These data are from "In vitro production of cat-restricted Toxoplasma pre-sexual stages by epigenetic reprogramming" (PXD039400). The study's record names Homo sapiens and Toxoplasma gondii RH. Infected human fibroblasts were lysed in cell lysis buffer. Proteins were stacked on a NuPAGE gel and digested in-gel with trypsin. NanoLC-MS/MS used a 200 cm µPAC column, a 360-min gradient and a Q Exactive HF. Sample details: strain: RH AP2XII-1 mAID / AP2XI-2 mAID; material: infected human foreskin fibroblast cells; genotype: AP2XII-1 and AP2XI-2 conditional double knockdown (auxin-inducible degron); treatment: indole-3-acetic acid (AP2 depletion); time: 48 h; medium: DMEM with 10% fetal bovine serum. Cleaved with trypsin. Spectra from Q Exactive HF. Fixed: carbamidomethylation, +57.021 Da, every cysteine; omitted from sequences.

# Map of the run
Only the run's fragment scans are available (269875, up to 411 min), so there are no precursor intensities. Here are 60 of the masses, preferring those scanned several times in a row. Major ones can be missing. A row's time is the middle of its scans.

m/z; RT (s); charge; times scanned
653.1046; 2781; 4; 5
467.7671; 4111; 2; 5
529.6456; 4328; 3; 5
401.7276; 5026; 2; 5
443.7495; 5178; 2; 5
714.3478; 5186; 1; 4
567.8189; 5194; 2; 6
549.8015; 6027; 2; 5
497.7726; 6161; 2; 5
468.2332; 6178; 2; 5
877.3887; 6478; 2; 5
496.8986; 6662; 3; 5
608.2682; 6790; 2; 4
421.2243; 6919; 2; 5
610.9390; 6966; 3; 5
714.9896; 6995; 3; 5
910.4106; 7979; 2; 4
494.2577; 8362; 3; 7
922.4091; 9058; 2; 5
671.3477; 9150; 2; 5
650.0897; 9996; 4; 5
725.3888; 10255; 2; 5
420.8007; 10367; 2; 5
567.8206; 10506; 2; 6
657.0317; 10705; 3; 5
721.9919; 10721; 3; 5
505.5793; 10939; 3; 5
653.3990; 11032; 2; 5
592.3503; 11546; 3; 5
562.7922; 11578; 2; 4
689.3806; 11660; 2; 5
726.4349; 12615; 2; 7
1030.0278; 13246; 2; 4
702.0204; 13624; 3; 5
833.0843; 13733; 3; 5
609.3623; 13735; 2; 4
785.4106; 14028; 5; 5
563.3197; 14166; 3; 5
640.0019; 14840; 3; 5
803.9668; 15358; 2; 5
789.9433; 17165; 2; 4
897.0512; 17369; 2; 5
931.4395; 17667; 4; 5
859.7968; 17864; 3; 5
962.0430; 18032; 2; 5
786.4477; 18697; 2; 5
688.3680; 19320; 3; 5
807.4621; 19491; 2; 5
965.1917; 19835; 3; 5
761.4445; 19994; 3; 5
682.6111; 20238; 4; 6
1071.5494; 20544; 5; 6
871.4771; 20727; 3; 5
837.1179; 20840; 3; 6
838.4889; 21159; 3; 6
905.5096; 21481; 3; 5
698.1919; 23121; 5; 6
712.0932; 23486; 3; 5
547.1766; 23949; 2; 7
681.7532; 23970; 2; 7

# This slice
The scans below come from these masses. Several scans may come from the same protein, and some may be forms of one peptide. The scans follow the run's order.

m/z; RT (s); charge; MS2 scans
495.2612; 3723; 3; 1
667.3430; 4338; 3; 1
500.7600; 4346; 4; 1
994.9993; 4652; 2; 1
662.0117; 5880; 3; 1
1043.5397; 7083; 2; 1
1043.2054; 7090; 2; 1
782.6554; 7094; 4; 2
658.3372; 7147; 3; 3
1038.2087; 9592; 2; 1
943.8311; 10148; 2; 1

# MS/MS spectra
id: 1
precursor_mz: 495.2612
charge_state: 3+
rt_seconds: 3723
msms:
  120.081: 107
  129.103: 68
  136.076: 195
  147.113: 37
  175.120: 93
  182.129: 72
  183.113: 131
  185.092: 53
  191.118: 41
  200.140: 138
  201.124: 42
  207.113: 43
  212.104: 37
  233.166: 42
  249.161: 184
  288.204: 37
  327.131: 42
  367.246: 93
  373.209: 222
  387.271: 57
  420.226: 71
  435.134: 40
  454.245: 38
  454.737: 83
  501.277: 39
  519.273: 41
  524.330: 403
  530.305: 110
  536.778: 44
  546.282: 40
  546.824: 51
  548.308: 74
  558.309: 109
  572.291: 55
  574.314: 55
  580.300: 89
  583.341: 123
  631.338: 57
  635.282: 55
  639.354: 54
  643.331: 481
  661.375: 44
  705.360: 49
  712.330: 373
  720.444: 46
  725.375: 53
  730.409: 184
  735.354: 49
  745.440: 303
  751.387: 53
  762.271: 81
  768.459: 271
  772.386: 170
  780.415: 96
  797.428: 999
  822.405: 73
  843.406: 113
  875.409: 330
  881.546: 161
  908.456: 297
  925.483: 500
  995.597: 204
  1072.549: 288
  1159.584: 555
Best match: QVPSFQGTDHVIR
Confidence: almost certain
Peak identities: imm(F) = 120.081 | y1 = 175.120 | int. PS = 185.092 | a2 = 200.140 | y2 = 288.204 | y3 = 387.271 | y8-H2O^2 = 454.245 | y8-NH3^2 = 454.737 | y4 = 524.330 | y9^2 = 536.778 | y10^2 = 580.300 | y5 = 639.354 | y7 = 797.428 | y8-NH3 = 908.456 | y8 = 925.483 | y9 = 1072.549 | y10 = 1159.584

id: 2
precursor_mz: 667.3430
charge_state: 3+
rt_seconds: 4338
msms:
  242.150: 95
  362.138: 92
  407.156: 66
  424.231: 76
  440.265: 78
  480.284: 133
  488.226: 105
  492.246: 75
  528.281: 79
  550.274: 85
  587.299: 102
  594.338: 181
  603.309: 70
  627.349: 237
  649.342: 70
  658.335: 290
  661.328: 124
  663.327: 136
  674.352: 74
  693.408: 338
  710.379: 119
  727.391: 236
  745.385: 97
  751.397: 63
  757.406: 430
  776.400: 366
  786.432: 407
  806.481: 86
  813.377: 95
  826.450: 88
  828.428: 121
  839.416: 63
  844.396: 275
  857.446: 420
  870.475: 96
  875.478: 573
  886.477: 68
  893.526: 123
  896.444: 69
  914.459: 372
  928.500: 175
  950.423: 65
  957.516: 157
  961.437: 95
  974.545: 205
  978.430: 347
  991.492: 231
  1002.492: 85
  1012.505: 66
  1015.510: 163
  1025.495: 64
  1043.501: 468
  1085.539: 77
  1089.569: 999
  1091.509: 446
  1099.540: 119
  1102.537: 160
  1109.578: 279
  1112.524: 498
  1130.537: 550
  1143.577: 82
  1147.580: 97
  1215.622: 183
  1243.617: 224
Best match: ERELVTEGESIVAVHGM[+15.9949]K
Confidence: almost certain
Peak identities: y4-CH4SO = 424.231 | y4 = 488.226 | b4 = 528.281 | y5 = 587.299 | y6-CH4SO = 594.338 | b5 = 627.349 | y6 = 658.335 | p-H2O^3 = 661.328 | b12-NH3^2 = 663.327 | y7-CH4SO = 693.408 | b6-H2O = 710.379 | y7 = 757.406 | b7-H2O = 839.416 | b7 = 857.446 | y8 = 870.475 | y9-CH4SO = 893.526 | b8-H2O = 896.444 | b8 = 914.459 | y9 = 957.516 | a9 = 1015.510 | b9-H2O = 1025.495 | b9 = 1043.501 | a10 = 1102.537 | b10-H2O = 1112.524 | b10 = 1130.537 | y11 = 1143.577 | a11 = 1215.622 | b11 = 1243.617

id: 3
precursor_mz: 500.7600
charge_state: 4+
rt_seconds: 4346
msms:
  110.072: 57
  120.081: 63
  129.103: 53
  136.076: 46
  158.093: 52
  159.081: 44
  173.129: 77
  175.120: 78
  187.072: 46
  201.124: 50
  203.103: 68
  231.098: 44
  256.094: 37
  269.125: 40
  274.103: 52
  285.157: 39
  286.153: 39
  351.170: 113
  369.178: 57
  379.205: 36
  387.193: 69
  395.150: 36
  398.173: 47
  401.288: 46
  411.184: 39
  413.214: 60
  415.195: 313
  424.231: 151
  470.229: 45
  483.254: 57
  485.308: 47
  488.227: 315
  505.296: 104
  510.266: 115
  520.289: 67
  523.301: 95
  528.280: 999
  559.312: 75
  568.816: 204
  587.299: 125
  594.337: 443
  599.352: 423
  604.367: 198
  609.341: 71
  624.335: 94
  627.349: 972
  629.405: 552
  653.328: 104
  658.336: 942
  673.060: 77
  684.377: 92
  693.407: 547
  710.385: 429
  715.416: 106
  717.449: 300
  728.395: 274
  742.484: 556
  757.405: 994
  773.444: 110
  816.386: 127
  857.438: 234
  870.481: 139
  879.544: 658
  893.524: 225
Same neutral mass as scan 2, in a different charge state and at about the same time. Shared peaks include that scan's b4, b5, b7, y4, y5, y6, y7 and y8.
Best match: ERELVTEGESIVAVHGM[+15.9949]K
Confidence: almost certain
Peak identities: imm(H) = 110.072 | y1-H2O = 129.103 | int. VT-CO = 173.129 | int. EG = 187.072 | int. VT = 201.124 | int. TE-CO = 203.103 | int. TE = 231.098 | int. GES-H2O = 256.094 | b2-NH3 = 269.125 | int. GES = 274.103 | b2 = 286.153 | y3 = 351.170 | y7^2 = 379.205 | b3-NH3 = 398.173 | b3 = 415.195 | y4-CH4SO = 424.231 | y4 = 488.227 | b4-H2O = 510.266 | y5-CH4SO = 523.301 | b4 = 528.280 | y5 = 587.299 | y6-CH4SO = 594.337 | a5 = 599.352 | b5-H2O = 609.341 | y17^3 = 624.335 | b5 = 627.349 | y6 = 658.336 | y7-CH4SO = 693.407 | b6-H2O = 710.385 | b6 = 728.395 | y7 = 757.405 | b7 = 857.438 | y8 = 870.481 | y9-CH4SO = 893.524

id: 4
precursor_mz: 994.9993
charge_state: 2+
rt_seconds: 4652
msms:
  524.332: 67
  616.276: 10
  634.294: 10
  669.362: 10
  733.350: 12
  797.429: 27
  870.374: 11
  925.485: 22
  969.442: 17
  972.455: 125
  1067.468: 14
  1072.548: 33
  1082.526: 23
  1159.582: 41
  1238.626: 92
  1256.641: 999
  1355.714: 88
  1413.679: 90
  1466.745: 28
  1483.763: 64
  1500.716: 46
Compared with scan 1, the neutral mass is about 505.22 Da heavier. Recurring here: that scan's y4, y7, y8, y9 and y10.
Best match: GVTTM[+15.9949]QVPSFQGTDHVIR
Confidence: highly likely
Peak identities: y4 = 524.332 | b6-H2O = 616.276 | b6 = 634.294 | y12-H2O^2 = 669.362 | b7 = 733.350 | y7 = 797.429 | y8 = 925.485 | y9 = 1072.548 | y10 = 1159.582 | y11-H2O = 1238.626 | y11 = 1256.641 | y12 = 1355.714 | y13-NH3 = 1466.745 | y13 = 1483.763

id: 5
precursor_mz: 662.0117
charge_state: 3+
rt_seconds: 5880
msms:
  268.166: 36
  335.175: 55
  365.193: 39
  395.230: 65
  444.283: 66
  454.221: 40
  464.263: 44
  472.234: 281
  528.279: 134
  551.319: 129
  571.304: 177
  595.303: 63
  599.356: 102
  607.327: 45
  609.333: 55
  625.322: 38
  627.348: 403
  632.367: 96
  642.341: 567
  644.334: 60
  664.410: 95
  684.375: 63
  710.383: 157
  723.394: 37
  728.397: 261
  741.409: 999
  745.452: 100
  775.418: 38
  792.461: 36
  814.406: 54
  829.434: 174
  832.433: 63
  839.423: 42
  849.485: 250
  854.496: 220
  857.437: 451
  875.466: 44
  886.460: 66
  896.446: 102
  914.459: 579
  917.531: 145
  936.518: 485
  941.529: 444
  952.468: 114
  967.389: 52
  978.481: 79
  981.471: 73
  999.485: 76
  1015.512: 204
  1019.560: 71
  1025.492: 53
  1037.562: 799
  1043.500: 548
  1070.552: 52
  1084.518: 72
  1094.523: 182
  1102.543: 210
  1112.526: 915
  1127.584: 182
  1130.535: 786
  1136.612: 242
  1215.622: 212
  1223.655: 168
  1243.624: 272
Relative to scan 2, the neutral mass is about 15.99 Da lighter. The peaks in common include scan 2's b4, b5, b7, b8, b9, b10 and b11. Shifted by that mass: scan 2's y4 to 472.234, y5 to 571.304, y6 to 642.341, y7 to 741.409, y8 to 854.496.
Best match: ERELVTEGESIVAVHGMK
Confidence: almost certain
Peak identities: y3 = 335.175 | int. AVHG = 365.193 | y4-H2O = 454.221 | y4 = 472.234 | b4 = 528.279 | y5 = 571.304 | a5 = 599.356 | b5-H2O = 609.333 | b5 = 627.348 | y6 = 642.341 | b6-H2O = 710.383 | b6 = 728.397 | y7 = 741.409 | b7-H2O = 839.423 | y8 = 854.496 | b7 = 857.437 | a8 = 886.460 | b8-H2O = 896.446 | b8 = 914.459 | y9 = 941.529 | a9 = 1015.512 | b9-H2O = 1025.492 | b9 = 1043.500 | a10 = 1102.543 | b10-H2O = 1112.526 | y11 = 1127.584 | b10 = 1130.535 | a11 = 1215.622 | b11 = 1243.624
Another precursor seems to contribute: VSVTSGQLGVFTK, 2+, precursor 661.87. Ions: y3 = 395.230 | y5 = 551.319 | y7 = 792.461 | y8 = 849.485 | y9 = 936.518 | y10 = 1037.562

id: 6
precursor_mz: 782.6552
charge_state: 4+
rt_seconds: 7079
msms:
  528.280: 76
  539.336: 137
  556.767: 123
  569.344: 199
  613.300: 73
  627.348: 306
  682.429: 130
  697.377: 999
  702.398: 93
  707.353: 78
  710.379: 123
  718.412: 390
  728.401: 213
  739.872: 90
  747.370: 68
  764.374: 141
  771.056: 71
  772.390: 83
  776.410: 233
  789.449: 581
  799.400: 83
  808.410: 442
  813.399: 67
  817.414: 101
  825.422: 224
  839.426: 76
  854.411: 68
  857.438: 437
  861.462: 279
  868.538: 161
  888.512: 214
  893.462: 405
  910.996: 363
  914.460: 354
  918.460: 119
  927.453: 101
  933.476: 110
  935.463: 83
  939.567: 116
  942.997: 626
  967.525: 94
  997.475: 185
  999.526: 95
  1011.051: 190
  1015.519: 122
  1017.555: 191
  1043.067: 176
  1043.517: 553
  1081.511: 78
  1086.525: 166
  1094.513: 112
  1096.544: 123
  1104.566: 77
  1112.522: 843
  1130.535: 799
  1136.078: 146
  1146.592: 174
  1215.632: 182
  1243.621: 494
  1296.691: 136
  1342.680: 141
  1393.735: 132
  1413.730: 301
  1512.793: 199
Compared with scan 3, the neutral mass is about 1127.58 Da heavier. Shared peaks include scan 3's b4, b5, b6 and b7. Moved by the same mass, divided by the ion's charge: scan 3's b2 to 1413.730 (b13 here), y7^2 to 942.997 (y18^2 here).
Best match: ERELVTEGESIVAVHGM[+15.9949]KEEVAGSSNLLK
Confidence: almost certain
Peak identities: b4 = 528.280 | b10-H2O^2 = 556.767 | b11-H2O^2 = 613.300 | b5 = 627.348 | b13^2 = 707.353 | b6-H2O = 710.379 | y7 = 718.412 | b6 = 728.401 | y14^2 = 739.872 | b20^3 = 747.370 | y15-CH4SO^2 = 776.410 | y8 = 789.449 | y15-H2O^2 = 799.400 | y15^2 = 808.410 | b15^2 = 825.422 | b7-H2O = 839.426 | b7 = 857.438 | y17-CH4SO^2 = 861.462 | y9 = 888.512 | y17^2 = 893.462 | y18-CH4SO^2 = 910.996 | b8 = 914.460 | b17-H2O^2 = 918.460 | b17^2 = 927.453 | y18^2 = 942.997 | y19^2 = 999.526 | y20-CH4SO^2 = 1011.051 | y10 = 1017.555 | y20^2 = 1043.067 | b9 = 1043.517 | b10-H2O = 1112.522 | b10 = 1130.535 | y22^2 = 1136.078 | y11 = 1146.592 | b11 = 1243.621 | b12 = 1342.680 | b13 = 1413.730 | b14 = 1512.793

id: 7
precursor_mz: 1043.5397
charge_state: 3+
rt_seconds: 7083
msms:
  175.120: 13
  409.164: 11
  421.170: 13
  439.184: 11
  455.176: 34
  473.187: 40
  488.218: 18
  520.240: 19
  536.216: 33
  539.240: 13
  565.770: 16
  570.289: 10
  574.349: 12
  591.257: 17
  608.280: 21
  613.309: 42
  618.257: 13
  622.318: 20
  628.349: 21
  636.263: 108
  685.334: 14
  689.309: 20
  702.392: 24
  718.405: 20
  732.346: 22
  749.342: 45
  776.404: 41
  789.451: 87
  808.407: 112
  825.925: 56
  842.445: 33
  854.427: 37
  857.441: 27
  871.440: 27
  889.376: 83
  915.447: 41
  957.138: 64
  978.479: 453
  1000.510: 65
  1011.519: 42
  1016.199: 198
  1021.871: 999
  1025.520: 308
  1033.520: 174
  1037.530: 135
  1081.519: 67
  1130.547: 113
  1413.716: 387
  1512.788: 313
Best match: ERELVTEGESIVAVHGM[+15.9949]KEEVAGSSNLLK as its M+1 isotope
Confidence: highly likely
Peak identities: b10^2 = 565.770 | y5 = 574.349 | b11-H2O^2 = 613.309 | b11^2 = 622.318 | y7 = 718.405 | y15-CH4SO^2 = 776.404 | y8 = 789.451 | y15^2 = 808.407 | b7 = 857.441 | p-CH4SO^3 = 1021.871 | p-NH3^3 = 1037.530 | b10 = 1130.547 | b13 = 1413.716 | b14 = 1512.788

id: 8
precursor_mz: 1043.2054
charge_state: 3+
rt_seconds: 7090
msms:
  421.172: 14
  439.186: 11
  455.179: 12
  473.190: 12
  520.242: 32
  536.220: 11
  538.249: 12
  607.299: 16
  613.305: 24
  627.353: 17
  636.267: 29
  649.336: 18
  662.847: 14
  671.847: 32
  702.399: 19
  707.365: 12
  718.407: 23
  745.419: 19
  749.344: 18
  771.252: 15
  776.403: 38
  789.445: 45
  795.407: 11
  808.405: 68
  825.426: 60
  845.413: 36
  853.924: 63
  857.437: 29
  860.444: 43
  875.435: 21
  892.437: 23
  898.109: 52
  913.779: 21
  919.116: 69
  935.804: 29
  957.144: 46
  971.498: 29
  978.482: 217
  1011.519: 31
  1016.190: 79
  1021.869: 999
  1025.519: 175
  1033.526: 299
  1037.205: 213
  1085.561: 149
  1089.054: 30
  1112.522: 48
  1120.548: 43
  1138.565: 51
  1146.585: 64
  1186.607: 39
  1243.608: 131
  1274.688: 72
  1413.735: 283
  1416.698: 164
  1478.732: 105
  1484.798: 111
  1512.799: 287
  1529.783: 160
Same neutral mass as scan 6, at another charge and at about the same time. Shared peaks include that scan's b13, b13^2, b14, b15^2, y7, y8, y11 and y15^2.
Best match: ERELVTEGESIVAVHGM[+15.9949]KEEVAGSSNLLK
Confidence: highly likely
Peak identities: b11-H2O^2 = 613.305 | b5 = 627.353 | b12-H2O^2 = 662.847 | b12^2 = 671.847 | b13^2 = 707.365 | y7 = 718.407 | y15-CH4SO^2 = 776.403 | y8 = 789.445 | y15^2 = 808.405 | b15^2 = 825.426 | b16-NH3^2 = 845.413 | b16^2 = 853.924 | b7 = 857.437 | p-CH4SO^3 = 1021.869 | p-H2O^3 = 1037.205 | b10-H2O = 1112.522 | b20^2 = 1120.548 | y11 = 1146.585 | b11 = 1243.608 | y12 = 1274.688 | b13 = 1413.735 | y14 = 1478.732 | a14 = 1484.798 | b14 = 1512.799

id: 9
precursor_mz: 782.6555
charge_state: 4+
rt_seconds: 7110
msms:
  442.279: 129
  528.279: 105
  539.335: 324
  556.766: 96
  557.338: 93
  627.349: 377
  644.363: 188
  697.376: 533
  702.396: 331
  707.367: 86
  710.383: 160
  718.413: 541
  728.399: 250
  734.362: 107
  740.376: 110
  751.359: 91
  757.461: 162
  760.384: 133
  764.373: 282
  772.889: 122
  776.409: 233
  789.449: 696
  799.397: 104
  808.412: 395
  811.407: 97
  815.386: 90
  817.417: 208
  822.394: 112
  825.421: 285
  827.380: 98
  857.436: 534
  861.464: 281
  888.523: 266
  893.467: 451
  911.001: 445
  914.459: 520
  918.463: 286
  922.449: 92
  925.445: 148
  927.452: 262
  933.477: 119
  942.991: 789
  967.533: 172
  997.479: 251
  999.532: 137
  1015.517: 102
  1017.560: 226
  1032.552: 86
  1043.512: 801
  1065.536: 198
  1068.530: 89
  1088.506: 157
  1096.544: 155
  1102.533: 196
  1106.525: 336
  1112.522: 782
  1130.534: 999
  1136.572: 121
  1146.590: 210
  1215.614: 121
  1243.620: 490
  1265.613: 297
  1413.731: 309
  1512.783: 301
The same precursor as scan 6. Shared peaks include that scan's y8, y9, y10, y11, y15^2, y17^2, y18^2 and y19^2.
Best match: ERELVTEGESIVAVHGM[+15.9949]KEEVAGSSNLLK
Confidence: almost certain
Peak identities: b4 = 528.279 | b10-H2O^2 = 556.766 | y5-NH3 = 557.338 | b5 = 627.349 | y6-NH3 = 644.363 | b13^2 = 707.367 | b6-H2O = 710.383 | y7 = 718.413 | b6 = 728.399 | y15-CH4SO^2 = 776.409 | y8 = 789.449 | y15-H2O^2 = 799.397 | y15^2 = 808.412 | b15^2 = 825.421 | b7 = 857.436 | y17-CH4SO^2 = 861.464 | y9 = 888.523 | y17^2 = 893.467 | y18-CH4SO^2 = 911.001 | b8 = 914.459 | b17-H2O^2 = 918.463 | b17^2 = 927.452 | y18^2 = 942.991 | y19^2 = 999.532 | y10 = 1017.560 | b9 = 1043.512 | b10-H2O = 1112.522 | b10 = 1130.534 | y11 = 1146.590 | b11 = 1243.620 | b13 = 1413.731 | b14 = 1512.783

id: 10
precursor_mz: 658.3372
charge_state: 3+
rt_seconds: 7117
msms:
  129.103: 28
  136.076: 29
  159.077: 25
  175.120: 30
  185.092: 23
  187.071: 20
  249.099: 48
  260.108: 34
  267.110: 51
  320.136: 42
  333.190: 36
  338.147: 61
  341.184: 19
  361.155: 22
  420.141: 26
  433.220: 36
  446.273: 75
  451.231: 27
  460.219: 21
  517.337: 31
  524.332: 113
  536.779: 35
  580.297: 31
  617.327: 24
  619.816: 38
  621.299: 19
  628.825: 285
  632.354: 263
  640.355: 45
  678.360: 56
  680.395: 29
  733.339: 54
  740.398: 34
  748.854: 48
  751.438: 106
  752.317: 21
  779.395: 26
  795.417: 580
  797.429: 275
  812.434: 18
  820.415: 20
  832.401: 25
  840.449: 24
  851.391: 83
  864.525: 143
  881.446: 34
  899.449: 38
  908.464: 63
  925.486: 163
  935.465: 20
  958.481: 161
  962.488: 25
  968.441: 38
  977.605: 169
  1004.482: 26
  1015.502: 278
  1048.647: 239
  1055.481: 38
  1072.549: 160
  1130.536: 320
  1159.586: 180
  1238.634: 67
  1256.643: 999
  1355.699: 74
Compared with scan 4, the neutral mass is about 15.99 Da lighter. Shared peaks include scan 4's y4, y7, y8, y9, y10, y11 and y12.
Best match: GVTTMQVPSFQGTDHVIR
Confidence: almost certain
Peak identities: a2 = 129.103 | int. GT = 159.077 | y1 = 175.120 | int. PS = 185.092 | int. MQ = 260.108 | b4-H2O = 341.184 | int. TMQ = 361.155 | int. PSFQ = 460.219 | y4 = 524.332 | y9^2 = 536.779 | y10^2 = 580.297 | y11-H2O^2 = 619.816 | y11^2 = 628.825 | y12^2 = 678.360 | y6 = 740.398 | y7 = 797.429 | y8-NH3 = 908.464 | y8 = 925.486 | y17^2 = 958.481 | y9 = 1072.549 | y10 = 1159.586 | y11-H2O = 1238.634 | y11 = 1256.643 | y12 = 1355.699
Another precursor seems to contribute: EHALLAYTLGVK, 2+, precursor 657.88. Ions: b2 = 267.110 | b3 = 338.147 | b4 = 451.231 | y5 = 517.337 | y6 = 680.395 | y7 = 751.438 | y8 = 864.525 | y9 = 977.605 | y10 = 1048.647

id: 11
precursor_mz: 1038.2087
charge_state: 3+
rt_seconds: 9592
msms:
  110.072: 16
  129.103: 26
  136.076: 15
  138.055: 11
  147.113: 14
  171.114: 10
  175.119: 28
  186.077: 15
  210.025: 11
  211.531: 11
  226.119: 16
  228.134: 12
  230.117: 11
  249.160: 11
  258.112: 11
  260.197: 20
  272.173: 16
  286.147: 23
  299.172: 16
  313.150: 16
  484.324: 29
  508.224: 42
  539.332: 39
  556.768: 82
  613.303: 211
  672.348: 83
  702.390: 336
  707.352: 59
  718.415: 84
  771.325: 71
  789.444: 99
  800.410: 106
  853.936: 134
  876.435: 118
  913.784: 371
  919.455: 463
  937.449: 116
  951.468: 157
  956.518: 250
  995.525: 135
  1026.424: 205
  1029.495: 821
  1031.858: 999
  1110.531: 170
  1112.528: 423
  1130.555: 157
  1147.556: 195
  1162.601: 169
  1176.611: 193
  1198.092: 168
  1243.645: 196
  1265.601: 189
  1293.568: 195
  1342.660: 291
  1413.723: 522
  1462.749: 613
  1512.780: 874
Best match: ERELVTEGESIVAVHGMKEEVAGSSNLLK as its M+1 isotope
Confidence: highly likely
Peak identities: imm(H) = 110.072 | y1-H2O = 129.103 | y1 = 147.113 | int. VA = 171.114 | int. NL = 228.134 | y2 = 260.197 | b2 = 286.147 | b10-H2O^2 = 556.768 | b11-H2O^2 = 613.303 | b13^2 = 707.352 | y7 = 718.415 | y8 = 789.444 | y15^2 = 800.410 | b16^2 = 853.936 | b17^2 = 919.455 | p-H2O^3 = 1031.858 | b20^2 = 1112.528 | b12 = 1342.660 | b13 = 1413.723 | y14 = 1462.749 | b14 = 1512.780

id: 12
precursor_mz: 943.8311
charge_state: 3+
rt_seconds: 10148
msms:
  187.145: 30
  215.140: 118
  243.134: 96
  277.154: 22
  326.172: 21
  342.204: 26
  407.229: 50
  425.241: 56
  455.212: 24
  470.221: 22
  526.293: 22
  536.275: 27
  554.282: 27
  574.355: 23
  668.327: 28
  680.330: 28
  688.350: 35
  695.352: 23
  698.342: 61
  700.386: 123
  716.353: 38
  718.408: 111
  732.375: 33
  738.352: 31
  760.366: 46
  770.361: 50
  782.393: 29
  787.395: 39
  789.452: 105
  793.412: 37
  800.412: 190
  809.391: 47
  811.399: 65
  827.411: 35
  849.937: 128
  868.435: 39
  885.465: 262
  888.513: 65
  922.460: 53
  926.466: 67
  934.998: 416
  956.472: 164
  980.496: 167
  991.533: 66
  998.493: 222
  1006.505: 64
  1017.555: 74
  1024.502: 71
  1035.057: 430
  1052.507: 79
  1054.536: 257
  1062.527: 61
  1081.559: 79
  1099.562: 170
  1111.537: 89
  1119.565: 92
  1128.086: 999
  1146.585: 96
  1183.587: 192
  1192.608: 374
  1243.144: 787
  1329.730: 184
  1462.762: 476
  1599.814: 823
Best match: ELVTEGESIVAVHGMKEEVAGSSNLLK as its M+3 isotope
Confidence: almost certain
Peak identities: y3^2 = 187.145 | a2 = 215.140 | b2 = 243.134 | b3 = 342.204 | b4-H2O = 425.241 | b5-H2O = 554.282 | y5 = 574.355 | y7 = 718.408 | y8 = 789.452 | y15^2 = 800.412 | y16^2 = 849.937 | y17^2 = 885.465 | y9 = 888.513 | y18^2 = 934.998 | y19^2 = 991.533 | y10 = 1017.555 | y20^2 = 1035.057 | y22-NH3^2 = 1119.565 | y22^2 = 1128.086 | y23^2 = 1192.608 | y24^2 = 1243.144 | y14 = 1462.762 | y15 = 1599.814

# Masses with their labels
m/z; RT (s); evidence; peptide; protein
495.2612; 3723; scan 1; QVPSFQGTDHVIR; Pyruvate kinase (A0A0F7UWM4)
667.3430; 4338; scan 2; ERELVTEGESIVAVHGM[+15.9949]K; Pyruvate kinase (A0A0F7UWM4)
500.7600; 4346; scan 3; ERELVTEGESIVAVHGM[+15.9949]K; Pyruvate kinase (A0A0F7UWM4)
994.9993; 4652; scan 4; GVTTM[+15.9949]QVPSFQGTDHVIR; Pyruvate kinase (A0A0F7UWM4)
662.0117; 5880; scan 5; ERELVTEGESIVAVHGMK; Pyruvate kinase (A0A0F7UWM4)
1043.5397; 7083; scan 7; ERELVTEGESIVAVHGM[+15.9949]KEEVAGSSNLLK as its M+1 isotope; Pyruvate kinase (A0A0F7UWM4)
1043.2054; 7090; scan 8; ERELVTEGESIVAVHGM[+15.9949]KEEVAGSSNLLK; Pyruvate kinase (A0A0F7UWM4)
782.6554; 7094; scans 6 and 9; ERELVTEGESIVAVHGM[+15.9949]KEEVAGSSNLLK; Pyruvate kinase (A0A0F7UWM4)
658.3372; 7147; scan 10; GVTTMQVPSFQGTDHVIR; Pyruvate kinase (A0A0F7UWM4)
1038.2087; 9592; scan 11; ERELVTEGESIVAVHGMKEEVAGSSNLLK as its M+1 isotope; Pyruvate kinase (A0A0F7UWM4)
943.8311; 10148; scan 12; ELVTEGESIVAVHGMKEEVAGSSNLLK as its M+3 isotope; Pyruvate kinase (A0A0F7UWM4)

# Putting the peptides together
- Scans 1, 2, 3, 4, 5, 6, 7, 8, 9, 10, 11 and 12: 5 peptides of Pyruvate kinase (BN1205_077720, A0A0F7UWM4, Toxoplasma gondii). These scans cover residues 473-490 and 498-526 of its 531 residues.